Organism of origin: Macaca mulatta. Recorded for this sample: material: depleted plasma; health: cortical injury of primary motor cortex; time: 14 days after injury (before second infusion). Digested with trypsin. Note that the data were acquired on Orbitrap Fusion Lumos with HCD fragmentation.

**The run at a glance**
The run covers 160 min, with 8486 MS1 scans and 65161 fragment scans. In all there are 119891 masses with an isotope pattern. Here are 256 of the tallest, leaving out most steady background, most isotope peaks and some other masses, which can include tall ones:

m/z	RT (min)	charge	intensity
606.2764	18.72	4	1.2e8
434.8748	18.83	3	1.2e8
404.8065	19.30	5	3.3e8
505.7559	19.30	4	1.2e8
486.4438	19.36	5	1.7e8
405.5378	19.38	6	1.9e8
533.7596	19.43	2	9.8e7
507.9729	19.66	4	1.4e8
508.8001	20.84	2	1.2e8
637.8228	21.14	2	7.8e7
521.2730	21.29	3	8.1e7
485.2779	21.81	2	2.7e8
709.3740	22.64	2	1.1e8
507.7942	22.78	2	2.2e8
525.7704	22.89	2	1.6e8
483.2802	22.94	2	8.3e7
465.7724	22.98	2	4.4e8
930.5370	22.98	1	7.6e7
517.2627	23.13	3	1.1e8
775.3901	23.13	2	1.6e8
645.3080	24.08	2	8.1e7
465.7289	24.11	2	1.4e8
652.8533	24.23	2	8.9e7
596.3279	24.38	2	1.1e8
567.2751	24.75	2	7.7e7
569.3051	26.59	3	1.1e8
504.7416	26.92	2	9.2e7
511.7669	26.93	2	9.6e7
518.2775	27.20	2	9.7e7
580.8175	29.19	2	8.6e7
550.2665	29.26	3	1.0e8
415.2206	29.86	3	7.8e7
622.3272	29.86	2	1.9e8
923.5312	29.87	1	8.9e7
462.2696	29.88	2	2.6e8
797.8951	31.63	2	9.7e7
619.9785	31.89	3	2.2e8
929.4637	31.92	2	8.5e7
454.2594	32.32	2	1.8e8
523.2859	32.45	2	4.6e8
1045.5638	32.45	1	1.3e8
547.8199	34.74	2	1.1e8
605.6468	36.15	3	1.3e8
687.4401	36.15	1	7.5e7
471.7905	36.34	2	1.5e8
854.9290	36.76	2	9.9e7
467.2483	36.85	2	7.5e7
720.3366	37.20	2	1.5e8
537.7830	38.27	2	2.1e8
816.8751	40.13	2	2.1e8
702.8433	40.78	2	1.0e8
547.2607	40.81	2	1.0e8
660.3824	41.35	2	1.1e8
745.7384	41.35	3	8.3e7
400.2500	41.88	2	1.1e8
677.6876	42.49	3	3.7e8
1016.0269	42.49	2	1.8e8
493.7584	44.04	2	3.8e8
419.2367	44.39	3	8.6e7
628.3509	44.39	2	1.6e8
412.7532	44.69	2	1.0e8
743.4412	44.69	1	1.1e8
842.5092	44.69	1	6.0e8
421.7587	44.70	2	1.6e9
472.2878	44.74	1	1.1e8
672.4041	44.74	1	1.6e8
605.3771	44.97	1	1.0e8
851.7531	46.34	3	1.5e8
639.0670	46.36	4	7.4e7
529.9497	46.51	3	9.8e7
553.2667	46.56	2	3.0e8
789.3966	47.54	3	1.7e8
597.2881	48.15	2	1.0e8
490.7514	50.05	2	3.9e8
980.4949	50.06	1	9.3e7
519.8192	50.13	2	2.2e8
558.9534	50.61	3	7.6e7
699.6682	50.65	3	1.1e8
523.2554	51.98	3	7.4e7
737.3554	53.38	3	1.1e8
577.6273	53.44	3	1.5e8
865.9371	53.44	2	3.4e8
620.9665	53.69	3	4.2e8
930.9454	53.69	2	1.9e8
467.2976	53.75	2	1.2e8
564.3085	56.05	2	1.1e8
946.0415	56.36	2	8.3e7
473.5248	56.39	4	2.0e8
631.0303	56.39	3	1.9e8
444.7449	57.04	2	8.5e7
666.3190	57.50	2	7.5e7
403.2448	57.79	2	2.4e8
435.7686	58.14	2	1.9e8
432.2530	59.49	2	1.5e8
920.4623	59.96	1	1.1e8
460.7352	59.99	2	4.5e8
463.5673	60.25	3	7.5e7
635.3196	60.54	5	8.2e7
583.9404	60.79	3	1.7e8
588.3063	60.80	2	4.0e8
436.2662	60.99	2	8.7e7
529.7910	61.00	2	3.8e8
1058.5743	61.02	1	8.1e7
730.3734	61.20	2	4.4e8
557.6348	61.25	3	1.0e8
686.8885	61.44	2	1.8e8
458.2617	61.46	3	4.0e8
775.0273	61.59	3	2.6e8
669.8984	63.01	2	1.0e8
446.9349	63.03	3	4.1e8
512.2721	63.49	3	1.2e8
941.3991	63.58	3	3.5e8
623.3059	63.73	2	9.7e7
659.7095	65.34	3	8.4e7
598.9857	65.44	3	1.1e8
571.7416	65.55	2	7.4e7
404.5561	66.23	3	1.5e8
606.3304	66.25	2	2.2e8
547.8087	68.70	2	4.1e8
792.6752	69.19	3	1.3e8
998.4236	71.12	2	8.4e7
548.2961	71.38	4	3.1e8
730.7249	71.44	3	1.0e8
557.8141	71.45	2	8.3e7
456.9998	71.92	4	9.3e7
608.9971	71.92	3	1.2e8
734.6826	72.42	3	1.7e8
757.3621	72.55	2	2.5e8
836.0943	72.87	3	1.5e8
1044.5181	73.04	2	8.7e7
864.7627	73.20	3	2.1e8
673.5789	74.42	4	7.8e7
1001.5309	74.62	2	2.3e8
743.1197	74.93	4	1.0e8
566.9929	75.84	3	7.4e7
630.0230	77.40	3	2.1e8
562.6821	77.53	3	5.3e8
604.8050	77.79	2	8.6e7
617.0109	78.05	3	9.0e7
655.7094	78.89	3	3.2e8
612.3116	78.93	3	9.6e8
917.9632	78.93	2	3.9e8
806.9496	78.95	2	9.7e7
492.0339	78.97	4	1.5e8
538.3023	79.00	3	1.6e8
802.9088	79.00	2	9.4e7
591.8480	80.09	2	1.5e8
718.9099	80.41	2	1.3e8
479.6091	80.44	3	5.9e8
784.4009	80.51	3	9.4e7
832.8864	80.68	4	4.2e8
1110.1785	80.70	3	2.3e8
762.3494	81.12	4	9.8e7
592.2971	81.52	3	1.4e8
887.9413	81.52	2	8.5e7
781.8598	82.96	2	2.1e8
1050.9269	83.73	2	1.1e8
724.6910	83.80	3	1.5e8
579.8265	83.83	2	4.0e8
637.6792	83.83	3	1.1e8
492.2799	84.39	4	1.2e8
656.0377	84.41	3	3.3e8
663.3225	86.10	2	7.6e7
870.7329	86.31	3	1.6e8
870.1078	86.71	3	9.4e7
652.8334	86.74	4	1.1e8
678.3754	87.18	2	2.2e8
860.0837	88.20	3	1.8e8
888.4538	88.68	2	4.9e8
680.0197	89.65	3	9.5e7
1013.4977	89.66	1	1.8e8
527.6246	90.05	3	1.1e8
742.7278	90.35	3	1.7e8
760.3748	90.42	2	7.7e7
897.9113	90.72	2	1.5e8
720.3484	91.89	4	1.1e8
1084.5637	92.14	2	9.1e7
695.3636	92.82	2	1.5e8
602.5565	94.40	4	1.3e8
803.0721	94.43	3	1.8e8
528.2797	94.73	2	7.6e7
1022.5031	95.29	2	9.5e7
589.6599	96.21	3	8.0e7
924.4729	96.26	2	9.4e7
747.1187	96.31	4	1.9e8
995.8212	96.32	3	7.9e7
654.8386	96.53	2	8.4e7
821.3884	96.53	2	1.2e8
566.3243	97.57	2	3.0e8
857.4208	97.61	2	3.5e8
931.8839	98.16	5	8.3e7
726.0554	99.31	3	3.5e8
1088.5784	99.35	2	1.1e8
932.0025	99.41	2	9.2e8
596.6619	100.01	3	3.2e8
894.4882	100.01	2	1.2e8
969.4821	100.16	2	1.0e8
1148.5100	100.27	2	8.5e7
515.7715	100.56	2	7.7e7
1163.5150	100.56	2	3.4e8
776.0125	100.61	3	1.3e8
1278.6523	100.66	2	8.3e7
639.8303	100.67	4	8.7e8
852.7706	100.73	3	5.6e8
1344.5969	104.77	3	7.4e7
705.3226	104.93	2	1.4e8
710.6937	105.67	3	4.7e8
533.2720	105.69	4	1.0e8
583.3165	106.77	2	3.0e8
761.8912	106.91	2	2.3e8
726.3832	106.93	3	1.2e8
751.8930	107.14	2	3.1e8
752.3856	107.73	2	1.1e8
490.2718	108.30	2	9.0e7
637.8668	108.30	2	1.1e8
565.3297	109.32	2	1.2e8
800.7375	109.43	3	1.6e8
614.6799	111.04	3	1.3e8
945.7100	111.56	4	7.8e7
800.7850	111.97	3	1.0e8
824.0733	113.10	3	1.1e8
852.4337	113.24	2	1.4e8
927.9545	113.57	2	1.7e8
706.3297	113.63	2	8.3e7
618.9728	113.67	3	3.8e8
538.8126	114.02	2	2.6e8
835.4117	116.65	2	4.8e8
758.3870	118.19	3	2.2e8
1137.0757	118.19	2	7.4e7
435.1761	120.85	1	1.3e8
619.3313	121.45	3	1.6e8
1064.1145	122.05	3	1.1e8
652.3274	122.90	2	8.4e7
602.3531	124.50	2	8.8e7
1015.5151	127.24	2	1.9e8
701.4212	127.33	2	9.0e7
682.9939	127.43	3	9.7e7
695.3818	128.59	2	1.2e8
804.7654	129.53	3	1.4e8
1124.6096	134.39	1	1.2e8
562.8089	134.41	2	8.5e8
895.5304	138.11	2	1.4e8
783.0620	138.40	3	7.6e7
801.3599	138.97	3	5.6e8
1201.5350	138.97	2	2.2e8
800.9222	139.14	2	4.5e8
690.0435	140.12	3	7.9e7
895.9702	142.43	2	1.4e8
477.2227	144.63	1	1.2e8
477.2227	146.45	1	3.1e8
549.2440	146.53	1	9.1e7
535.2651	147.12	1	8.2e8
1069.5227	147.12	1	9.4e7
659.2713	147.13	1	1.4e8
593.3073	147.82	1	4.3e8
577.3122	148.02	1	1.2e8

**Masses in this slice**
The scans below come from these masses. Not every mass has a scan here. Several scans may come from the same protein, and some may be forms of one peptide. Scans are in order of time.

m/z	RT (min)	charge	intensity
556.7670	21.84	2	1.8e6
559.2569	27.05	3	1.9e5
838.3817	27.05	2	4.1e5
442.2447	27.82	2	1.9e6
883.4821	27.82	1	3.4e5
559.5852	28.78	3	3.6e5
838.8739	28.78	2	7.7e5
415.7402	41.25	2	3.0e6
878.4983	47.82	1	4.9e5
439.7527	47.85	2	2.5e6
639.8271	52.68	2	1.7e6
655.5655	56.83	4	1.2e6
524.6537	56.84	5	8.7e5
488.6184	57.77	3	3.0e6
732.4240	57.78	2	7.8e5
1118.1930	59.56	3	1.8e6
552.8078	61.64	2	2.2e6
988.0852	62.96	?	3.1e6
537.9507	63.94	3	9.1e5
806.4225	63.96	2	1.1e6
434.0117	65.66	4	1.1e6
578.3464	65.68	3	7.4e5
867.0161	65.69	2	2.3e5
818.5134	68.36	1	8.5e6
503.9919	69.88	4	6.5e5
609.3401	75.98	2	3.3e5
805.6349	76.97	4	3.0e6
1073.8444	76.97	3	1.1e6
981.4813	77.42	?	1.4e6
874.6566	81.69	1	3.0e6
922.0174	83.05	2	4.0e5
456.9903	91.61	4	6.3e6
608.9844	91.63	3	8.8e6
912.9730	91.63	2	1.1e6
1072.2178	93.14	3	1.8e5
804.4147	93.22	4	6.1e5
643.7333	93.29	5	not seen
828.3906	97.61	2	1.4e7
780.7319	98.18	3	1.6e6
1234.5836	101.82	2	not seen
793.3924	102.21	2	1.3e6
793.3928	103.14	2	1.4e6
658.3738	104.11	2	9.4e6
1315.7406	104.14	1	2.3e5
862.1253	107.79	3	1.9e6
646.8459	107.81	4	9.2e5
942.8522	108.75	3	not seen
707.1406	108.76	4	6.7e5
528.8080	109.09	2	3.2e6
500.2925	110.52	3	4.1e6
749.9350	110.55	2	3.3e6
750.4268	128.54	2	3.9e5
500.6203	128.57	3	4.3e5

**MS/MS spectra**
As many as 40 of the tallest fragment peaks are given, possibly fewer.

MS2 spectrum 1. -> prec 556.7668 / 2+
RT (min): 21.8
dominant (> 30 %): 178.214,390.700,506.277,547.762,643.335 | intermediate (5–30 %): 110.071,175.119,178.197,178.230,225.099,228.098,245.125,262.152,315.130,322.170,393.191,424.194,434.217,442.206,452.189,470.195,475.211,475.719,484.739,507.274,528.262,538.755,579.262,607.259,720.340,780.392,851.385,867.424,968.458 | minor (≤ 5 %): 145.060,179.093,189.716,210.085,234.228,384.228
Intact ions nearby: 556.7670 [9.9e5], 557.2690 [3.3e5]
Ion assignments: {"y1": 175.12, "y2": 262.15, "y3": 393.19, "y4": 506.28, "y5": 643.34, "y5++": 322.17, "y6": 780.39, "y6++": 390.70, "y7": 867.42, "y7++": 434.22, "y8": 968.46, "y8++": 484.74, "y9++": 528.26, "b2": 145.06, "b5": 470.20, "b6": 607.26, "b7": 720.34, "b8": 851.39, "y2-NH3": 245.13, "b3-H2O": 228.10, "b4-H2O": 315.13, "b5-H2O": 452.19, "a5": 442.21, "a6": 579.26, "parent-H2O++": 547.76, "internal-SH": 225.10, "Imm-H": 110.07}
Proposed sequence: GSTSHHLMSR [0.99]
Source protein: Apolipoprotein B-100 (APOB, F7CEU1)

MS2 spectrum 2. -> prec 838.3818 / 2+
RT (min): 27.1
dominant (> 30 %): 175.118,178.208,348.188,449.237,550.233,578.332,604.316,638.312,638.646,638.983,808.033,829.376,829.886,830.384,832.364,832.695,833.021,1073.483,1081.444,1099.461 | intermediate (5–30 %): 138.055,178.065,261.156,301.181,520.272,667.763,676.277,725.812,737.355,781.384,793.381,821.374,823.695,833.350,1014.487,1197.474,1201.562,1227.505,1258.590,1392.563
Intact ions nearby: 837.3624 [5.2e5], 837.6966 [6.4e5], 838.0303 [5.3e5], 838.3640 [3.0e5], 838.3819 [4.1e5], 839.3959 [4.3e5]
Ion assignments: {"y2": 261.16, "y3": 348.19, "y4": 449.24, "y5": 520.27, "y7": 781.38, "y9": 1073.48, "y10": 1201.56, "y11": 1258.59, "y13++": 737.36, "b11": 1227.51, "parent-H2O++": 829.38}
Proposed sequence: SDTNGKYENFATSNK [0.99]
Source protein: Apolipoprotein B-100 (APOB, F7CEU1)

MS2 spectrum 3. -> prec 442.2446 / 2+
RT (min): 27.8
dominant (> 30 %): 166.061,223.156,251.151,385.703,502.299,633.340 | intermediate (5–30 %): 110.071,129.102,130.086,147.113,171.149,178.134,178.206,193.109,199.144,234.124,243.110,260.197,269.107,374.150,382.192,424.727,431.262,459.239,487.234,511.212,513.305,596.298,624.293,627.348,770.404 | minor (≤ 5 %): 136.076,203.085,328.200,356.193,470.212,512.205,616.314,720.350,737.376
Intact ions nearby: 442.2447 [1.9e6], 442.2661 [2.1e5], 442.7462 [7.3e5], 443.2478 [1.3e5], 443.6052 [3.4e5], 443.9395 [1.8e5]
Ion assignments: {"y1": 147.11, "y2": 260.20, "y4": 431.26, "y5": 502.30, "y6": 633.34, "y7": 770.40, "y7++": 385.70, "b2": 251.15, "b3": 382.19, "b6": 624.29, "b7": 737.38, "y1-H2O": 129.10, "y1-NH3": 130.09, "y6-NH3": 616.31, "b7-NH3": 720.35, "a2": 223.16, "a6": 596.30, "internal-MA": 203.09, "internal-AGN": 243.11, "internal-HM": 269.11, "internal-AGNL": 356.19, "internal-MAGN": 374.15, "Imm-H": 110.07}
Proposed sequence: LHMAGNLK [0.99]
Source protein: Apolipoprotein B-100 (APOB, F7CEU1)

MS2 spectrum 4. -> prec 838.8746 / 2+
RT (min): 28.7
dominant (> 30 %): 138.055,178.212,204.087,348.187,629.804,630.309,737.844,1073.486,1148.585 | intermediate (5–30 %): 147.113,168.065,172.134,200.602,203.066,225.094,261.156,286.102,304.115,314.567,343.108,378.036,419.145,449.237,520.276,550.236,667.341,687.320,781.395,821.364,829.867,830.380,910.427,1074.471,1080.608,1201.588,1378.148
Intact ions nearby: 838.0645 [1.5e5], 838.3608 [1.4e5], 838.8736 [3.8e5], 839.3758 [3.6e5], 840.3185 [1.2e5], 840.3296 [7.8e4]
Against scan 2, this peptide measures about 0.99 Da heavier. Recurring here: that scan's y2, y3, y4, y5, y9 and y10. Shifted by that mass, divided by the ion's charge: that scan's y13++ to 737.84.
Ion assignments: {"y1": 147.11, "y2": 261.16, "y3": 348.19, "y4": 449.24, "y5": 520.28, "y6": 667.34, "y8": 910.43, "y9": 1073.49, "y10": 1201.59, "y11++": 629.80, "y12++": 687.32, "y13++": 737.84, "b2": 203.07, "b3": 304.12, "b4": 419.15, "b3-H2O": 286.10, "parent-H2O++": 829.87, "y11++ M+1": 630.31}
Proposed sequence: SDTN[Deamidated]GKYENFATSNK [0.99]
Source protein: Apolipoprotein B-100 (APOB, F7CEU1)

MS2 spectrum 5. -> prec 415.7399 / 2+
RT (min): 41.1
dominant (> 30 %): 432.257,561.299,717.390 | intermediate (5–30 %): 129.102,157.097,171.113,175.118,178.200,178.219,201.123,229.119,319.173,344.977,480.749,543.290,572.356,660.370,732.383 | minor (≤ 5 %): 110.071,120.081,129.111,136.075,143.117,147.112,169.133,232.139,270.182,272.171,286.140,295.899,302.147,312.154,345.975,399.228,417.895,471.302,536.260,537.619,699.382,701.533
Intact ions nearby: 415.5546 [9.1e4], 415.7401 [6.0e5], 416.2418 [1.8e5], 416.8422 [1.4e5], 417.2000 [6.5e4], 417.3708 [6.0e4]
Ion assignments: {"y1": 175.12, "y2": 232.14, "y3": 319.17, "y4": 432.26, "y5": 561.30, "y6": 660.37, "y7": 717.39, "b2": 171.11, "b3": 270.18, "b4": 399.23, "y3-NH3": 302.15, "y5-H2O": 543.29, "y7-H2O": 699.38, "a2": 143.12, "internal-GV-CO": 129.10, "internal-GV": 157.10, "internal-LS": 201.12, "internal-VE": 229.12, "internal-GVE": 286.14}
Proposed sequence: IGVELSGR [0.99]
Source protein: Apolipoprotein B-100 (APOB, F7CEU1)

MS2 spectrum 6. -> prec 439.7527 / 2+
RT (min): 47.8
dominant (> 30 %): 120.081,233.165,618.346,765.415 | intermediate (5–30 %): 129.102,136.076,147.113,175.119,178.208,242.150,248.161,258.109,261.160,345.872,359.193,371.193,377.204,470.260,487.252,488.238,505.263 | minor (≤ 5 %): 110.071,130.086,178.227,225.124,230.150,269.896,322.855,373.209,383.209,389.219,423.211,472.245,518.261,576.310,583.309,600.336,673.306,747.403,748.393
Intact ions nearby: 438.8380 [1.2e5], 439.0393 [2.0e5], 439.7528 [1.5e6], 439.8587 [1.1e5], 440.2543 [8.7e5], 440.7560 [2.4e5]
Ion assignments: {"y1": 147.11, "y2": 248.16, "y3": 377.20, "y4": 505.26, "y5": 618.35, "y6": 765.42, "y6++": 383.21, "b2": 261.16, "y1-H2O": 129.10, "y1-NH3": 130.09, "y2-H2O": 230.15, "y3-H2O": 359.19, "y4-H2O": 487.25, "y4-NH3": 488.24, "y5-H2O": 600.34, "y6-H2O": 747.40, "y6-NH3": 748.39, "a2": 233.17, "internal-LQ": 242.15, "internal-QE": 258.11, "internal-LQE": 371.19, "internal-FLQ": 389.22, "internal-FLQE": 518.26, "Imm-F": 120.08}
Proposed sequence: LFLQETK [0.99]
Source protein: Apolipoprotein B-100 (APOB, F7CEU1)

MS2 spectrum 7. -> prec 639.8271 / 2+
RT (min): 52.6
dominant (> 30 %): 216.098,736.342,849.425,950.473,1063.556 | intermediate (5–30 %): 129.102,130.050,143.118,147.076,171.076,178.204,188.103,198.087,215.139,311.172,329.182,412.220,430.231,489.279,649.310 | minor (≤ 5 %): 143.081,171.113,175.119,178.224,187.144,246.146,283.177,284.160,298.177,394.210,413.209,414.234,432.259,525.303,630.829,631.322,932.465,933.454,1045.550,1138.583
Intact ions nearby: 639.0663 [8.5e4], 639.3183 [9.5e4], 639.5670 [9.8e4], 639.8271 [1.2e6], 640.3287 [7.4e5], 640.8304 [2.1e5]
Ion assignments: {"y1": 175.12, "y4": 432.26, "y5": 489.28, "y6": 649.31, "y7": 736.34, "y8": 849.43, "y9": 950.47, "y10": 1063.56, "b2": 216.10, "b3": 329.18, "b4": 430.23, "y9-H2O": 932.47, "y9-NH3": 933.45, "y10-H2O": 1045.55, "b2-H2O": 198.09, "b3-H2O": 311.17, "b4-H2O": 412.22, "b5-H2O": 525.30, "a2": 188.10, "internal-TL-CO": 187.14, "internal-TL": 215.14}
Proposed sequence: NTLTLSC[Carbamidomethyl]GGSLR [0.99]
Source protein: Apolipoprotein B-100 (APOB, F7CEU1)

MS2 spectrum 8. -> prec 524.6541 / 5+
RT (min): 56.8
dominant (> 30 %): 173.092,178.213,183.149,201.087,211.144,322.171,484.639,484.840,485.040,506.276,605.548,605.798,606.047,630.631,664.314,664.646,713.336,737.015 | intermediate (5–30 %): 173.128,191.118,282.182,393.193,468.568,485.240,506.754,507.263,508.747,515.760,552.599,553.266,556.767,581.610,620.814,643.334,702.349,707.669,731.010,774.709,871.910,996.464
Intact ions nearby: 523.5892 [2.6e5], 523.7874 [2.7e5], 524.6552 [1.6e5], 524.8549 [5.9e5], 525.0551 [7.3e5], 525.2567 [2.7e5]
Compared with scan 1, this peptide measures about 1506.72 Da heavier. Shared peaks include that scan's y3, y4, y5 and y5++.
Ion assignments: {"y3": 393.19, "y4": 506.28, "y5": 643.33, "y5++": 322.17, "y10++": 556.77, "y11++": 620.81, "y12++": 702.35, "y12+++": 468.57, "y14+++": 552.60, "y15++": 871.91, "y15+++": 581.61, "y16+++": 630.63, "y17+++": 664.31, "y18+++": 713.34, "y19+++": 737.02, "y20+++": 774.71, "y21^5": 484.64, "b2": 201.09, "a2": 173.09, "internal-PL-CO": 183.15, "internal-PL": 211.14, "internal-PLA": 282.18, "y21^5 M+1": 484.84, "y21^5 M+2": 485.04, "y21^5 M+3": 485.24, "y17+++ M+1": 664.65}
Proposed sequence: AEPLAFTFSHDYKGSTSHHLMSR [0.99]
Source protein: Apolipoprotein B-100 (APOB, F7CEU1)

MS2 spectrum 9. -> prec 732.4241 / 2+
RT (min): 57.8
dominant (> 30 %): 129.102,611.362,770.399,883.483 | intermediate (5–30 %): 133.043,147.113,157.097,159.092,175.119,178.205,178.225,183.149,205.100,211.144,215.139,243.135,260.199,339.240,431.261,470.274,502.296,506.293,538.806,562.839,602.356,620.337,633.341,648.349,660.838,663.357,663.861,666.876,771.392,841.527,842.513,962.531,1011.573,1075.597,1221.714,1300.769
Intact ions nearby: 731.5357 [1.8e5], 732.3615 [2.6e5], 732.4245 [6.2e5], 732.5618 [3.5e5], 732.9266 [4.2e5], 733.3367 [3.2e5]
Against scan 3, this peptide measures about 580.36 Da heavier. Shared peaks include that scan's y1, y2, y4, y5, y6 and y7.
Ion assignments: {"y1": 147.11, "y2": 260.20, "y4": 431.26, "y5": 502.30, "y6": 633.34, "y7": 770.40, "y8": 883.48, "y9": 1011.57, "y9++": 506.29, "y10++": 562.84, "y11": 1221.71, "y11++": 611.36, "b2": 243.14, "y1-H2O": 129.10, "y12-H2O++": 666.88, "a2": 215.14, "internal-PL-CO": 183.15, "internal-PL": 211.14, "internal-PLK": 339.24}
Proposed sequence: LEPLKLHMAGNLK [0.99]
Source protein: Apolipoprotein B-100 (APOB, F7CEU1)

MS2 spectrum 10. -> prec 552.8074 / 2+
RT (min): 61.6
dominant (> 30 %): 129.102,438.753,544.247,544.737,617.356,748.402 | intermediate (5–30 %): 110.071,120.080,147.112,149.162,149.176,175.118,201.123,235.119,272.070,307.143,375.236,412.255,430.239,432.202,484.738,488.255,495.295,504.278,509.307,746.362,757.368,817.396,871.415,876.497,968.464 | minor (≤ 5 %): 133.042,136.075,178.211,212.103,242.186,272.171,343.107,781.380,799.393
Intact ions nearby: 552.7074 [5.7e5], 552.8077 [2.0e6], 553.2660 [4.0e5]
Ion assignments: {"y1": 175.12, "y3": 375.24, "y4": 504.28, "y5": 617.36, "y6": 748.40, "y7": 876.50, "y7++": 438.75, "y8++": 495.30, "b4": 488.26, "y7-NH3++": 430.24, "a2": 201.12, "internal-LK": 242.19}
Proposed sequence: DLKMLETVR [0.99]
Source protein: Apolipoprotein B-100 (APOB, F7CEU1)
Apparently also in the isolation window: HPNVFGFC[Carbamidomethyl]K, charge 2, m/z 553.27; its peaks: y1 147.11, b2 235.12, y2 307.14, y6 757.37, b7 799.39, y7 871.42, y8 968.46

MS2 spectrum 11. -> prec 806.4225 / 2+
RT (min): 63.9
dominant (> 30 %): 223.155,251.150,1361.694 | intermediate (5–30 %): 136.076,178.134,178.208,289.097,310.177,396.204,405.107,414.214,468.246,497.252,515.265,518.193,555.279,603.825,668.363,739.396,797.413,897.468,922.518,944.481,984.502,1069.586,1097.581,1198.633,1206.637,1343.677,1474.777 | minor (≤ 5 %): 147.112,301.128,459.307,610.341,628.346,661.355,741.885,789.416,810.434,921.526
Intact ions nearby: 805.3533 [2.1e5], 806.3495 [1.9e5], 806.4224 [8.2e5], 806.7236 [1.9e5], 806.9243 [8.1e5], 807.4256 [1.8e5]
Ion assignments: {"y1": 147.11, "y2": 310.18, "y4": 468.25, "y5": 555.28, "y6": 668.36, "y7": 739.40, "y8": 810.43, "y9": 897.47, "y10": 984.50, "y11": 1097.58, "y12": 1198.63, "y13": 1361.69, "y14": 1474.78, "b2": 251.15, "b3": 414.21, "b4": 515.27, "b5": 628.35, "b9": 944.48, "y13-H2O": 1343.68, "b3-H2O": 396.20, "b4-H2O": 497.25, "b5-H2O": 610.34, "a2": 223.16, "parent-H2O++": 797.41, "Imm-Y": 136.08}
Proposed sequence: HIYTISSAALSASYK [0.99]
Source protein: Apolipoprotein B-100 (APOB, F7CEU1)

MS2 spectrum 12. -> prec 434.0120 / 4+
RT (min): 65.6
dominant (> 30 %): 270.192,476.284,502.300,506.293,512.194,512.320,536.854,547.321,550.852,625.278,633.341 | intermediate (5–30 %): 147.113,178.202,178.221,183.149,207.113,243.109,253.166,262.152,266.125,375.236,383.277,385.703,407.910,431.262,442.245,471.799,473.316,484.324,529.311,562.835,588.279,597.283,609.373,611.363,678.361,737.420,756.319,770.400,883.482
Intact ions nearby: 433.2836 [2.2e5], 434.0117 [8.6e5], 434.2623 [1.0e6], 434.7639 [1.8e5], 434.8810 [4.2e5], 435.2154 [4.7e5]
Relative to scan 9, this peptide measures about 269.19 Da heavier. The peaks in common include scan 9's y4, y5, y6, y7, y8, y9++, y10++ and y11++. Moved by the same mass: scan 9's b2 to 512.32 (b4 here).
Ion assignments: {"y1": 147.11, "y4": 431.26, "y5": 502.30, "y6": 633.34, "y7": 770.40, "y7++": 385.70, "y8": 883.48, "y8++": 442.25, "y9++": 506.29, "y10++": 562.84, "y11++": 611.36, "y11+++": 407.91, "b2": 270.19, "b3": 383.28, "b4": 512.32, "b5": 609.37, "b9++": 550.85, "b13++": 737.42, "b2-NH3": 253.17, "b8-H2O++": 473.32, "a4": 484.32, "internal-AGN": 243.11}
Proposed sequence: LRLEPLKLHMAGNLK [0.99]
Source protein: Apolipoprotein B-100 (APOB, F7CEU1)
Apparently also in the isolation window: HQMDLMATLSR, charge 3, m/z 434.88; its peaks: y2 262.15, b2 266.13, y3 375.24, y4 476.28, b4 512.19, y5 547.32, b5 625.28, y6 678.36, b6 756.32

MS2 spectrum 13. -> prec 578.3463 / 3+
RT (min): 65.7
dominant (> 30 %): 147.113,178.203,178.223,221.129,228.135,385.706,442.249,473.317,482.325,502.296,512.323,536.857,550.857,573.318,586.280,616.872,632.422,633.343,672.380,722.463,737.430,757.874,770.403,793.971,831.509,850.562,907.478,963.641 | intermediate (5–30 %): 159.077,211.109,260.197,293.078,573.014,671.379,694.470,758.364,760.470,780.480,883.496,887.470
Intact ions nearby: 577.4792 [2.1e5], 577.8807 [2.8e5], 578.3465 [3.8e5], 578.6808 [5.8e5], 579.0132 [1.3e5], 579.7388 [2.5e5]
The same neutral mass as scan 12, in a different charge state and at about the same time. Recurring here: that scan's b13++, y1, y5, y6, y7, y7++, y8 and y8++.
Ion assignments: {"y1": 147.11, "y2": 260.20, "y5": 502.30, "y6": 633.34, "y7": 770.40, "y7++": 385.71, "y8": 883.50, "y8++": 442.25, "b4": 512.32, "b6": 722.46, "b7": 850.56, "b8": 963.64, "b8++": 482.33, "b9++": 550.86, "b13++": 737.43, "b14++": 793.97, "b8-H2O++": 473.32, "a6": 694.47, "internal-NL": 228.14}
Proposed sequence: LRLEPLKLHMAGNLK [0.99]
Source protein: Apolipoprotein B-100 (APOB, F7CEU1)

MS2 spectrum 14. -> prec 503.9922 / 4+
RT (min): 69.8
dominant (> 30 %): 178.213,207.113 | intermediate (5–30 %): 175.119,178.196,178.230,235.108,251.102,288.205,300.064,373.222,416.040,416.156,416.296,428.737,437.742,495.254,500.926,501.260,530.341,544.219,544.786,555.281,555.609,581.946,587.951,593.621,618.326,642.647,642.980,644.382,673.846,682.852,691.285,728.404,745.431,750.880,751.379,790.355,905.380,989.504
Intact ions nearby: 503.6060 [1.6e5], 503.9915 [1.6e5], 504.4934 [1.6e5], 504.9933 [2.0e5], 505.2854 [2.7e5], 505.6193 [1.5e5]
Ion assignments: {"y1": 175.12, "y2": 288.21, "y3": 416.30, "y4": 530.34, "y5": 644.38, "y6": 745.43, "y6++": 373.22, "y7++": 437.74, "y8": 989.50, "y8++": 495.25, "y9++": 544.79, "y10++": 618.33, "y12++": 750.88, "y12+++": 500.93, "y13+++": 555.28, "y14+++": 593.62, "y15+++": 642.65, "b2": 235.11, "y6-NH3": 728.40, "y7-H2O++": 428.74, "y11-NH3++": 673.85, "a2": 207.11, "internal-DYH": 416.16, "internal-DYHQ": 544.22, "y12+++ M+1": 501.26, "y15+++ M+1": 642.98, "y12++ M+1": 751.38}
Proposed sequence: SFDYHQFVDETNNKIR [0.99]
Source protein: Apolipoprotein B-100 (APOB, F7CEU1)

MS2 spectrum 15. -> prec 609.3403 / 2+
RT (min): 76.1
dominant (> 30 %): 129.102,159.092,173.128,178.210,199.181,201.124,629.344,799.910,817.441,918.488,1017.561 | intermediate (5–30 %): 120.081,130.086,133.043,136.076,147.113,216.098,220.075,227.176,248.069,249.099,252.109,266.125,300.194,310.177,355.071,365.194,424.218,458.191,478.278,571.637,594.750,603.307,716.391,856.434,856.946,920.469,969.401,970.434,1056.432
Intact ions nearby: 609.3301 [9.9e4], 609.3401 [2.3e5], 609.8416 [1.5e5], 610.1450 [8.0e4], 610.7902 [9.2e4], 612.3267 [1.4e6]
Ion assignments: {"y1": 147.11, "y5": 603.31, "y6": 716.39, "y7": 817.44, "y8": 918.49, "y9": 1017.56, "b2": 201.12, "b3": 300.19, "y1-H2O": 129.10, "y1-NH3": 130.09, "a2": 173.13}
Proposed sequence: SLVTTLNNDLK [0.99]
Source protein: Apolipoprotein B-100 (APOB, F7CEU1)

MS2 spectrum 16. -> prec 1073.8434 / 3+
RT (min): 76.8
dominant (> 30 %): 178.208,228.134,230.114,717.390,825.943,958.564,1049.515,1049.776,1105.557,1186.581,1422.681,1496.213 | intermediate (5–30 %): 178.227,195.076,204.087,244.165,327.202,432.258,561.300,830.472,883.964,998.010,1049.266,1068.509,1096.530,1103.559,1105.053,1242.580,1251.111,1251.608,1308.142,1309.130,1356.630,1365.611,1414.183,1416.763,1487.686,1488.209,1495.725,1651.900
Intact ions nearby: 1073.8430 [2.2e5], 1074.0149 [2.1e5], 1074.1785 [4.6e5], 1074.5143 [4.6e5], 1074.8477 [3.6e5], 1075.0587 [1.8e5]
Relative to scan 5, the neutral mass is about 2389.04 Da heavier. Shared peaks include scan 5's y4, y5 and y7.
Ion assignments: {"y4": 432.26, "y5": 561.30, "y7": 717.39, "y8": 830.47, "y9": 958.56, "y13": 1416.76, "y15++": 825.94, "y20++": 1105.05, "y21++": 1186.58, "y22++": 1251.11, "y23++": 1308.14, "y26++": 1495.73, "b2": 230.11, "y20-NH3++": 1096.53, "y22-NH3++": 1242.58, "y24-NH3++": 1356.63, "y20++ M+1": 1105.56, "y22++ M+1": 1251.61}
Proposed sequence: TQFNNNEYSQDLDAYNTKDKIGVELSGR [0.90]
Source protein: Apolipoprotein B-100 (APOB, F7CEU1)

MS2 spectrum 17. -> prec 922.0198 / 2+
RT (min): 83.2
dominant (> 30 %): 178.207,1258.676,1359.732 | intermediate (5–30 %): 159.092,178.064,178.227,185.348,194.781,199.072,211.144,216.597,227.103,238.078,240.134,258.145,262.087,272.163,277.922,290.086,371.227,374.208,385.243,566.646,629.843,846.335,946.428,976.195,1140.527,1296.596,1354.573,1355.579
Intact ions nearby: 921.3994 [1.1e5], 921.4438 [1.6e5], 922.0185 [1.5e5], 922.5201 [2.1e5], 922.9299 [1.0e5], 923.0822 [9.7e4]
Ion assignments: {"y11": 1258.68, "y11++": 629.84, "y12": 1359.73, "b3": 258.15, "b4": 371.23, "b3-H2O": 240.13, "internal-SALL": 385.24, "Imm-W": 159.09}
Proposed sequence: VSALLTPAEQTGTWKLK [0.90]
Source protein: Apolipoprotein B-100 (APOB, F7CEU1)

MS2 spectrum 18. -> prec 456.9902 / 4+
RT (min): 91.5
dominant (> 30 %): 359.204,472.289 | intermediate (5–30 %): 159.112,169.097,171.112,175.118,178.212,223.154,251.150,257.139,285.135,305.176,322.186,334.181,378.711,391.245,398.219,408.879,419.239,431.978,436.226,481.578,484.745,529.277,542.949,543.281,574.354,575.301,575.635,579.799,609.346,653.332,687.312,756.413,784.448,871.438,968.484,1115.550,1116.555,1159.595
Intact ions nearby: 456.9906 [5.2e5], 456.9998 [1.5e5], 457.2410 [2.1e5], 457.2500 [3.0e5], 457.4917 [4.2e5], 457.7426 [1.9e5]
Ion assignments: {"y1": 175.12, "y3": 359.20, "y4": 472.29, "y5": 609.35, "y5++": 305.18, "y6": 756.41, "y6++": 378.71, "y7": 871.44, "y7++": 436.23, "y9++": 529.28, "y10++": 579.80, "y11++": 653.33, "y12+++": 481.58, "y14+++": 542.95, "y15+++": 575.30, "b6++": 334.18, "a2": 171.11, "internal-PA": 169.10, "internal-LH-CO": 223.15, "internal-LH": 251.15, "internal-HF-CO": 257.14, "internal-HF": 285.14, "internal-ALH": 322.19, "internal-LHF": 398.22, "internal-PALH": 419.24, "y14+++ M+1": 543.28, "y15+++ M+1": 575.64}
Proposed sequence: TPALHFTSVDFHLPSR [0.99]
Source protein: Apolipoprotein B-100 (APOB, F7CEU1)

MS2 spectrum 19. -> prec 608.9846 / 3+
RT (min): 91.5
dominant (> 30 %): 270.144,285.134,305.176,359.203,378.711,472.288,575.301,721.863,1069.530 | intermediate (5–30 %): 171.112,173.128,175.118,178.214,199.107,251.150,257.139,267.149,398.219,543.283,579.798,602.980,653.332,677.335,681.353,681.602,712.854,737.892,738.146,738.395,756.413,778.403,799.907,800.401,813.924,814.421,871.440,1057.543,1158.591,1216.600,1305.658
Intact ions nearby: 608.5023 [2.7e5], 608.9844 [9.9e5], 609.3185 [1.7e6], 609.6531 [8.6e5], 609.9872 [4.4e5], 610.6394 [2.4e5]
The same neutral mass as scan 18, at another charge and at about the same time. Recurring here: scan 18's y4, y5++, y6, y6++, y7, y10++, y11++ and y15+++.
Ion assignments: {"y1": 175.12, "y3": 359.20, "y4": 472.29, "y5++": 305.18, "y6": 756.41, "y6++": 378.71, "y7": 871.44, "y9": 1057.54, "y10": 1158.59, "y10++": 579.80, "y11": 1305.66, "y11++": 653.33, "y12++": 721.86, "y13++": 778.40, "y14++": 813.92, "y15+++": 575.30, "b2": 199.11, "b3": 270.14, "b10": 1069.53, "b11": 1216.60, "b12++": 677.34, "y12-H2O++": 712.85, "a2": 171.11, "parent-H2O+++": 602.98, "internal-LH": 251.15, "internal-HF-CO": 257.14, "internal-HF": 285.13, "internal-LHF": 398.22, "y14++ M+1": 814.42}
Proposed sequence: TPALHFTSVDFHLPSR [0.99]
Source protein: Apolipoprotein B-100 (APOB, F7CEU1)

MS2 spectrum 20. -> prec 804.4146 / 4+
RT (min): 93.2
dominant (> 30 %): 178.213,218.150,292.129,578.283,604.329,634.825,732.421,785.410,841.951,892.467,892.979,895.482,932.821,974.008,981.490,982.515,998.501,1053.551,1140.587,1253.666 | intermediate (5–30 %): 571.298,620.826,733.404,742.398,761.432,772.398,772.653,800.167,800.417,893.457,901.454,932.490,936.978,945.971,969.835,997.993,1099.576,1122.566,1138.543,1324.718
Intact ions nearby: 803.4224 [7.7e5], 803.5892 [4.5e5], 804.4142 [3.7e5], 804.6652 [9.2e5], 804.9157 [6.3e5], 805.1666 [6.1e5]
Ion assignments: {"y2": 218.15, "y6": 604.33, "y7": 732.42, "y8": 895.48, "y9": 982.52, "y10": 1053.55, "y11": 1140.59, "y12": 1253.67, "y13": 1324.72, "y16++": 785.41, "y17++": 841.95, "y18++": 892.47, "y19++": 974.01, "y26+++": 932.49, "y28++++": 772.40, "b3": 292.13, "b10++": 578.28, "b11++": 634.83, "b17++": 945.97, "b18++": 981.49, "b16-H2O++": 901.45, "y28++++ M+1": 772.65, "y26+++ M+1": 932.82}
Proposed sequence: GAYQNNEIKHIYTISSAALSASYKADTVAK [0.99]
Source protein: Apolipoprotein B-100 (APOB, F7CEU1)

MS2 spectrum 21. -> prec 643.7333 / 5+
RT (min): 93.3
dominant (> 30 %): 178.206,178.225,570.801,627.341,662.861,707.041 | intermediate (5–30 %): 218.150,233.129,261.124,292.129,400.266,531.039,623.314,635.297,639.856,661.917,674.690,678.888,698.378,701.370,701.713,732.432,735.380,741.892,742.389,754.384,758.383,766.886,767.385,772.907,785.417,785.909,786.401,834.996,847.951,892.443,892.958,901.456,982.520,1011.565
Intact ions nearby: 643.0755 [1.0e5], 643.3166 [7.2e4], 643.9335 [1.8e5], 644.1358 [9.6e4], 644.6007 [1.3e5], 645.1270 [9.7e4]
The same neutral mass as scan 20, in a different charge state and at about the same time. Shared peaks include that scan's b3, y2, y7, y9 and y16++.
Ion assignments: {"y2": 218.15, "y7": 732.43, "y9": 982.52, "y11++": 570.80, "y12++": 627.34, "y13++": 662.86, "y14++": 698.38, "y15++": 741.89, "y16++": 785.42, "b3": 292.13, "b13++": 766.89, "b16-H2O++": 901.46, "y15++ M+1": 742.39, "b13++ M+1": 767.39}
Proposed sequence: GAYQNNEIKHIYTISSAALSASYKADTVAK [0.90]
Source protein: Apolipoprotein B-100 (APOB, F7CEU1)

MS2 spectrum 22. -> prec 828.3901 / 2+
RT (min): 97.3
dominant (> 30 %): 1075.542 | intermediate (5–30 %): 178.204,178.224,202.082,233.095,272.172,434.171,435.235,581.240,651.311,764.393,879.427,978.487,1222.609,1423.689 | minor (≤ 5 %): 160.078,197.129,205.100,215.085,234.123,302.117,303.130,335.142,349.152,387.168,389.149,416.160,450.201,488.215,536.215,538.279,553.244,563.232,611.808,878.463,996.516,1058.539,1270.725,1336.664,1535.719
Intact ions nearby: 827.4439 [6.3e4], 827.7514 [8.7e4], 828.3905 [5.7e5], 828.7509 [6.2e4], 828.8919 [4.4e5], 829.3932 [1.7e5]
Ion assignments: {"y2": 272.17, "y3": 435.24, "y5": 651.31, "y6": 764.39, "y7": 879.43, "y8": 978.49, "y9": 1075.54, "y9++": 538.28, "y10": 1222.61, "y10++": 611.81, "y11": 1336.66, "y12": 1423.69, "b2": 233.10, "b4": 434.17, "b5": 581.24, "b2-H2O": 215.09, "b3-H2O": 302.12, "b4-H2O": 416.16, "b5-H2O": 563.23, "a2": 205.10, "a5": 553.24, "internal-PV": 197.13, "internal-SN": 202.08, "internal-TSN": 303.13, "internal-SNF": 349.15, "internal-TSNF": 450.20}
Proposed sequence: MTSNFPVDLSEYPR [0.99]
Source protein: Apolipoprotein B-100 (APOB, F7CEU1)

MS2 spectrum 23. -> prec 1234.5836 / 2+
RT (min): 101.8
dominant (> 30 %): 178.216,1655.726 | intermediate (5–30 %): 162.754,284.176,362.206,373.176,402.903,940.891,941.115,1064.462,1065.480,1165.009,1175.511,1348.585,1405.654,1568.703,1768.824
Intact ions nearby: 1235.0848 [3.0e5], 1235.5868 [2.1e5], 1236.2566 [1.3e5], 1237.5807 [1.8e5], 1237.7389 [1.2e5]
Ion assignments: {"y2": 284.18, "y10": 1064.46, "y13": 1405.65, "y14": 1568.70, "y15": 1655.73, "y16": 1768.82, "b4": 373.18, "y11-NH3": 1175.51}
Proposed sequence: ADSVVDLLSYNVQGSGEATYDHK [0.90]
Source protein: Apolipoprotein B-100 (APOB, F7CEU1)

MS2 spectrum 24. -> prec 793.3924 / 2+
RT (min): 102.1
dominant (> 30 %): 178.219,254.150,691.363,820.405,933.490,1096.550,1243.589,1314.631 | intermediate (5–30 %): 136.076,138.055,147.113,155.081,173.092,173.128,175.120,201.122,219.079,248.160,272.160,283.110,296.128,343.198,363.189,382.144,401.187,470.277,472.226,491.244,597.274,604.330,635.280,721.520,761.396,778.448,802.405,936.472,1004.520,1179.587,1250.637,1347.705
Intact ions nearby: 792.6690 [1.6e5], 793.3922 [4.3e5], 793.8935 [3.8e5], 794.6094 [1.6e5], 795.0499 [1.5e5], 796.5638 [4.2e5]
Ion assignments: {"y1": 147.11, "y2": 248.16, "y3": 363.19, "y4": 491.24, "y5": 604.33, "y6": 691.36, "y7": 820.41, "y8": 933.49, "y9": 1096.55, "y10": 1243.59, "y11": 1314.63, "b2": 173.09, "b3": 272.16, "b4": 343.20, "y10-CH4SO": 1179.59, "b2-H2O": 155.08, "b3-H2O": 254.15, "b5-H2O": 472.23, "b6-H2O": 635.28, "parent-CH4SO++": 761.40, "internal-TV-CO": 173.13, "internal-TV": 201.12, "internal-AM[Oxidation]": 219.08, "internal-AM[Oxidation]Y": 382.14, "Imm-Y": 136.08}
Proposed sequence: ATVAM[Oxidation]YLESLQDTK [0.99]
Source protein: Apolipoprotein B-100 (APOB, F7CEU1)

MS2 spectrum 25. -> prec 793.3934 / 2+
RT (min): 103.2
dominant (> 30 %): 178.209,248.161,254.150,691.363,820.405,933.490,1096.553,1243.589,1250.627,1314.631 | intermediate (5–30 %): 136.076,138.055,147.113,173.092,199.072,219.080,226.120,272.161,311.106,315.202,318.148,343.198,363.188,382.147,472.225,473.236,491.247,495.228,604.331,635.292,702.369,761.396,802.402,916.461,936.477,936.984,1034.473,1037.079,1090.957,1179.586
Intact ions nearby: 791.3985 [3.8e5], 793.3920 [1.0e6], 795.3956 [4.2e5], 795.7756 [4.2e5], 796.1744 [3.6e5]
Same precursor as scan 24. Recurring here: that scan's y4, y5, y6, y7, y8, y9, y10 and y11.
Ion assignments: {"y1": 147.11, "y2": 248.16, "y3": 363.19, "y4": 491.25, "y5": 604.33, "y6": 691.36, "y7": 820.41, "y8": 933.49, "y9": 1096.55, "y10": 1243.59, "y11": 1314.63, "b2": 173.09, "b3": 272.16, "b4": 343.20, "y4-H2O": 473.24, "y7-H2O": 802.40, "y8-NH3": 916.46, "y10-CH4SO": 1179.59, "y11-CH4SO": 1250.63, "b3-H2O": 254.15, "b5-H2O": 472.23, "b6-H2O": 635.29, "a4": 315.20, "parent-CH4SO++": 761.40, "internal-AM[Oxidation]": 219.08, "internal-M[Oxidation]Y": 311.11, "internal-VAM[Oxidation]": 318.15, "internal-AM[Oxidation]Y": 382.15, "internal-AM[Oxidation]YL": 495.23, "Imm-Y": 136.08}
Proposed sequence: ATVAM[Oxidation]YLESLQDTK [0.99]
Source protein: Apolipoprotein B-100 (APOB, F7CEU1)

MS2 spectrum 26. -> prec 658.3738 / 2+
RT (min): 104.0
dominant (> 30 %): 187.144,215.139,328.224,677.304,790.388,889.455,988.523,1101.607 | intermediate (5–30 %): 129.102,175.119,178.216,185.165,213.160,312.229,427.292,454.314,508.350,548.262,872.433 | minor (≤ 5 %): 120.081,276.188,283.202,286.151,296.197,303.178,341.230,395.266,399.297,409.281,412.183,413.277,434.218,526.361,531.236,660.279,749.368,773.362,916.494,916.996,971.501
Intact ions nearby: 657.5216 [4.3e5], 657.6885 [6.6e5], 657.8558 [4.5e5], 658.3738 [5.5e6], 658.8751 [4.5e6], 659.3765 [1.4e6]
Ion assignments: {"y1": 175.12, "y2": 303.18, "y3": 434.22, "y4": 548.26, "y5": 677.30, "y6": 790.39, "y7": 889.46, "y8": 988.52, "y9": 1101.61, "b2": 215.14, "b3": 328.22, "b4": 427.29, "b5": 526.36, "y2-NH3": 286.15, "y4-NH3": 531.24, "y5-NH3": 660.28, "y6-NH3": 773.36, "y7-NH3": 872.43, "y8-NH3": 971.50, "b4-H2O": 409.28, "b5-H2O": 508.35, "a2": 187.14, "a4": 399.30, "internal-IV-CO": 185.17, "internal-IV": 213.16, "internal-IVV": 312.23}
Proposed sequence: TIIVVLENMQR [0.99]
Source protein: Apolipoprotein B-100 (APOB, F7CEU1)

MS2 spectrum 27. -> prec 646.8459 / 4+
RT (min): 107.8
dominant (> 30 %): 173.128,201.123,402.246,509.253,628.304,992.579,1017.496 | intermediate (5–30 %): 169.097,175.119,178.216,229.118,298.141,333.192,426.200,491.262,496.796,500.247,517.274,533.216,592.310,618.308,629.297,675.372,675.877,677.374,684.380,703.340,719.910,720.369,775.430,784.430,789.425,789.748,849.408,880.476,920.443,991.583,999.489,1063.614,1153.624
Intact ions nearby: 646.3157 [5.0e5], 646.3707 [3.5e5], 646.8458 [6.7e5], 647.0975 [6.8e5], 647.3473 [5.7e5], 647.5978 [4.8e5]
Ion assignments: {"y2": 333.19, "y4": 491.26, "y5": 592.31, "y6": 720.37, "y7": 849.41, "y8": 920.44, "y9": 1017.50, "y9++": 509.25, "b2": 201.12, "b13++": 677.37, "b15++": 784.43, "y6-NH3": 703.34, "y9-H2O": 999.49, "y9-H2O++": 500.25, "b15-H2O++": 775.43, "a2": 173.13, "internal-PA": 169.10, "internal-PAE": 298.14, "internal-PAEQ": 426.20}
Proposed sequence: SISTSLEHKVSALLTPAEQTGTWK [0.90]
Source protein: Apolipoprotein B-100 (APOB, F7CEU1)

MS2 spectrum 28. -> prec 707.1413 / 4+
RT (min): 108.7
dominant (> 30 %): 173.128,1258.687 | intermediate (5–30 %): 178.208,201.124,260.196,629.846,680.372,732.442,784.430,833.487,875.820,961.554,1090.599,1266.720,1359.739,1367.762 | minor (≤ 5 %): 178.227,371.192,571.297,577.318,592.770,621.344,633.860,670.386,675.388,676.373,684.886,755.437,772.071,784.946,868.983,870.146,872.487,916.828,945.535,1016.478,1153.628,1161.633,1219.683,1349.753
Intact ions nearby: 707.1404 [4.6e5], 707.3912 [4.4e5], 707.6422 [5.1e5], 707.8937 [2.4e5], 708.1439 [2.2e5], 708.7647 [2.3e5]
Relative to scan 27, this peptide measures about 241.18 Da heavier. The peaks in common include that scan's b2 and b15++. Moved by the same mass: that scan's y4 to 732.44 (y6 here), y5 to 833.49 (y7 here), y6 to 961.55 (y8 here), y7 to 1090.60 (y9 here), y8 to 1161.63 (y10 here).
Ion assignments: {"y2": 260.20, "y6": 732.44, "y7": 833.49, "y8": 961.55, "y9": 1090.60, "y10": 1161.63, "y11": 1258.69, "y11++": 629.85, "y12": 1359.74, "y12++": 680.37, "y16++": 872.49, "y24+++": 875.82, "b2": 201.12, "b15++": 784.43, "y11-NH3++": 621.34, "y14-NH3++": 784.95, "b4-H2O": 371.19, "a2": 173.13}
Proposed sequence: SISTSLEHKVSALLTPAEQTGTWKLK [0.90]
Source protein: Apolipoprotein B-100 (APOB, F7CEU1)

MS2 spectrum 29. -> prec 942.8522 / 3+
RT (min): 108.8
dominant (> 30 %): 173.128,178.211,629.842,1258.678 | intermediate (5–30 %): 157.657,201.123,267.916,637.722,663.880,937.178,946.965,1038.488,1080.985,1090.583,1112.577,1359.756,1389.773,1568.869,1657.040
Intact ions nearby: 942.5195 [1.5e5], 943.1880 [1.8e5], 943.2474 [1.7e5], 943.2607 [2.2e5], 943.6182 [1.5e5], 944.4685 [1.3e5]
Ion assignments: {"y9": 1090.58, "y11": 1258.68, "y11++": 629.84, "b2": 201.12, "y14-NH3": 1568.87, "a2": 173.13}
Proposed sequence: SISTSLEHKVSALLTPAEQTGTWKLK picked at isotope +1 [0.60]
Source protein: Apolipoprotein B-100 (APOB, F7CEU1), if the peptide is right

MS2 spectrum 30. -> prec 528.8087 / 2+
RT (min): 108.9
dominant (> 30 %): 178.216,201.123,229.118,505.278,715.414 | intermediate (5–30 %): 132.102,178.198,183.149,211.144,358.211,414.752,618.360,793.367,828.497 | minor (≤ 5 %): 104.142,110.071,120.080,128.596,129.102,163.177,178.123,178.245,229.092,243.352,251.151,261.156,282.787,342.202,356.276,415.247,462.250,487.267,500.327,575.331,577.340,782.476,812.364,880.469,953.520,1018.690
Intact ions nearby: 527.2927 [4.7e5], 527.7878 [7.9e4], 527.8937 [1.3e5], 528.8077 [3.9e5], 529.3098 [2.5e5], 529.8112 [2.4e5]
Ion assignments: {"y3": 261.16, "y5": 505.28, "y6": 618.36, "y7": 715.41, "y7++": 358.21, "y8": 828.50, "y8++": 414.75, "b2": 229.12, "b3": 342.20, "y1-H2O": 129.10, "a2": 201.12, "internal-IP-CO": 183.15, "internal-IP": 211.14, "Imm-F": 120.08}
Proposed sequence: VEIPLPFGGK [0.99]
Source protein: Apolipoprotein B-100 (APOB, F7CEU1)

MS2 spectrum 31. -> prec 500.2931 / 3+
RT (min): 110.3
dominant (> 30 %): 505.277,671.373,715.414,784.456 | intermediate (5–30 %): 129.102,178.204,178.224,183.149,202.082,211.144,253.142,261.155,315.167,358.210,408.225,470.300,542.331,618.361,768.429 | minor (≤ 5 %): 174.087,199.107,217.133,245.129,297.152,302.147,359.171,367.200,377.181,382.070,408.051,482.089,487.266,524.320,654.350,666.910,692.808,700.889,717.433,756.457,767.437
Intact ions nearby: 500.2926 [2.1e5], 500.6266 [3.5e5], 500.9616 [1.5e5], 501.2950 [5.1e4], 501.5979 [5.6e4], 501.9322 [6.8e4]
Compared with scan 30, the neutral mass is about 442.25 Da heavier. The peaks in common include scan 30's y3, y5, y6, y7 and y7++. Moved by the same mass: scan 30's b2 to 671.37 (b6 here), b3 to 784.46 (b7 here).
Ion assignments: {"y3": 261.16, "y4": 408.23, "y5": 505.28, "y5++": 253.14, "y6": 618.36, "y7": 715.41, "y7++": 358.21, "b2": 202.08, "b3": 315.17, "b5": 542.33, "b6": 671.37, "b7": 784.46, "y1-H2O": 129.10, "b3-H2O": 297.15, "b5-H2O": 524.32, "b6-NH3": 654.35, "b7-NH3": 767.44, "a2": 174.09, "a7": 756.46, "internal-IP-CO": 183.15, "internal-IP": 211.14, "internal-PF-CO": 217.13, "internal-PF": 245.13, "internal-PFGG": 359.17, "internal-LKVE": 470.30}
Proposed sequence: NSLKVEIPLPFGGK [0.99]
Source protein: Apolipoprotein B-100 (APOB, F7CEU1)

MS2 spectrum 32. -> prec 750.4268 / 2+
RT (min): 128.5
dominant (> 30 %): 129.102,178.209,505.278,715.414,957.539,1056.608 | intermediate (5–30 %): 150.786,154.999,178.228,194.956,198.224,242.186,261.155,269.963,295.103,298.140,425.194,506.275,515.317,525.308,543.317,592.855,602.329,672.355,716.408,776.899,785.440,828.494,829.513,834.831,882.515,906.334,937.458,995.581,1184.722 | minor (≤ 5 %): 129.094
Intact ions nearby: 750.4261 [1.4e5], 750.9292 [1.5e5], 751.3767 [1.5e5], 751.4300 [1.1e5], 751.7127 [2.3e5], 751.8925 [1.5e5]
Relative to scan 31, the neutral mass is about 0.98 Da heavier. Recurring here: that scan's y3, y5 and y7. Moved by the same mass: that scan's b5 to 543.32, b6 to 672.36, b7 to 785.44.
Ion assignments: {"y3": 261.16, "y5": 505.28, "y7": 715.41, "y8": 828.49, "y9": 957.54, "y10": 1056.61, "y11": 1184.72, "y11++": 592.86, "b5": 543.32, "b6": 672.36, "b7": 785.44, "b9": 995.58, "y1-H2O": 129.10, "b3-H2O": 298.14, "b5-H2O": 525.31, "a5": 515.32, "internal-LK": 242.19}
Proposed sequence: N[Deamidated]SLKVEIPLPFGGK [0.98]
Source protein: Apolipoprotein B-100 (APOB, F7CEU1)

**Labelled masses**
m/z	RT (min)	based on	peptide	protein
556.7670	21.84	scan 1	GSTSHHLMSR	APOB
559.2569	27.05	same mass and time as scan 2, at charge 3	SDTNGKYENFATSNK	APOB
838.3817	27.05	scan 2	SDTNGKYENFATSNK	APOB
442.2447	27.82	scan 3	LHMAGNLK	APOB
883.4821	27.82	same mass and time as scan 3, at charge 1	LHMAGNLK	APOB
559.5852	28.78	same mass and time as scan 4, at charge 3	SDTN[Deamidated]GKYENFATSNK	APOB
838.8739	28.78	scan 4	SDTN[Deamidated]GKYENFATSNK	APOB
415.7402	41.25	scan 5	IGVELSGR	APOB
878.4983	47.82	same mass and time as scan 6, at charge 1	LFLQETK	APOB
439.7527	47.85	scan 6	LFLQETK	APOB
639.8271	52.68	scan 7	NTLTLSC[Carbamidomethyl]GGSLR	APOB
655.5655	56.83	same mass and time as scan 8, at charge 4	AEPLAFTFSHDYKGSTSHHLMSR	APOB
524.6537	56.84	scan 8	AEPLAFTFSHDYKGSTSHHLMSR	APOB
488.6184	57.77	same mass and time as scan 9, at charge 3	LEPLKLHMAGNLK	APOB
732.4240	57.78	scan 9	LEPLKLHMAGNLK	APOB
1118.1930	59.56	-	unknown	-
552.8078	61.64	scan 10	DLKMLETVR	APOB
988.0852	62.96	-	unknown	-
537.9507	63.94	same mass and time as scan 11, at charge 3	HIYTISSAALSASYK	APOB
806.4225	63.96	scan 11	HIYTISSAALSASYK	APOB
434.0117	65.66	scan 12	LRLEPLKLHMAGNLK	APOB
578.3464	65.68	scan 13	LRLEPLKLHMAGNLK	APOB
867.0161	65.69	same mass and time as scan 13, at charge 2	LRLEPLKLHMAGNLK	APOB
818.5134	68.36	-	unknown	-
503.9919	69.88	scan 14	SFDYHQFVDETNNKIR	APOB
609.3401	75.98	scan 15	SLVTTLNNDLK	APOB
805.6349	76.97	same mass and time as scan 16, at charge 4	TQFNNNEYSQDLDAYNTKDKIGVELSGR	APOB
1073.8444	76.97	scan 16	TQFNNNEYSQDLDAYNTKDKIGVELSGR	APOB
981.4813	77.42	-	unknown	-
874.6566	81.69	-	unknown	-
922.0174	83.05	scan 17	VSALLTPAEQTGTWKLK	APOB
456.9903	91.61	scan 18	TPALHFTSVDFHLPSR	APOB
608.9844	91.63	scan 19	TPALHFTSVDFHLPSR	APOB
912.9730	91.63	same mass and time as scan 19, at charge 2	TPALHFTSVDFHLPSR	APOB
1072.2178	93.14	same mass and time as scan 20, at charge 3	GAYQNNEIKHIYTISSAALSASYKADTVAK	APOB
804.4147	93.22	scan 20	GAYQNNEIKHIYTISSAALSASYKADTVAK	APOB
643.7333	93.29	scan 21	GAYQNNEIKHIYTISSAALSASYKADTVAK	APOB
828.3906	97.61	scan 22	MTSNFPVDLSEYPR	APOB
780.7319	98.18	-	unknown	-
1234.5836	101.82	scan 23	ADSVVDLLSYNVQGSGEATYDHK	APOB
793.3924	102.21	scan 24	ATVAM[Oxidation]YLESLQDTK	APOB
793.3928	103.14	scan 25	ATVAM[Oxidation]YLESLQDTK	APOB
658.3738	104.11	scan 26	TIIVVLENMQR	APOB
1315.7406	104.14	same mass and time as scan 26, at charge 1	TIIVVLENMQR	APOB
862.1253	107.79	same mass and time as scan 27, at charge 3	SISTSLEHKVSALLTPAEQTGTWK	APOB
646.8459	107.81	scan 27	SISTSLEHKVSALLTPAEQTGTWK	APOB
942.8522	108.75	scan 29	SISTSLEHKVSALLTPAEQTGTWKLK picked at isotope +1 (uncertain)	APOB, if the peptide is right
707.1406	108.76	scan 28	SISTSLEHKVSALLTPAEQTGTWKLK	APOB
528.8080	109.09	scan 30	VEIPLPFGGK	APOB
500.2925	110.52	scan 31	NSLKVEIPLPFGGK	APOB
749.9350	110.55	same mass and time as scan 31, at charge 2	NSLKVEIPLPFGGK	APOB
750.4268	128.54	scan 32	N[Deamidated]SLKVEIPLPFGGK	APOB
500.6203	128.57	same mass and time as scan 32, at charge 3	N[Deamidated]SLKVEIPLPFGGK	APOB

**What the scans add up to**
- Scans 1, 2, 3, 4, 5, 6, 7, 8, 9, 10, 11, 12, 13, 14, 15, 16, 17, 18, 19, 20, 21, 22, 23, 24, 25, 26, 27, 28, 30, 31 and 32: 25 peptides of Apolipoprotein B-100 (APOB, F7CEU1). These scans cover residues 1185-1198, 1288-1301, 1305-1329, 1389-1423, 1568-1582, 1788-1798, 1810-1854, 1931-1953, 1955-2008, 2083-2093, 2425-2440 and 2464-2484 of its 4555 residues. Scan 29 may belong here too.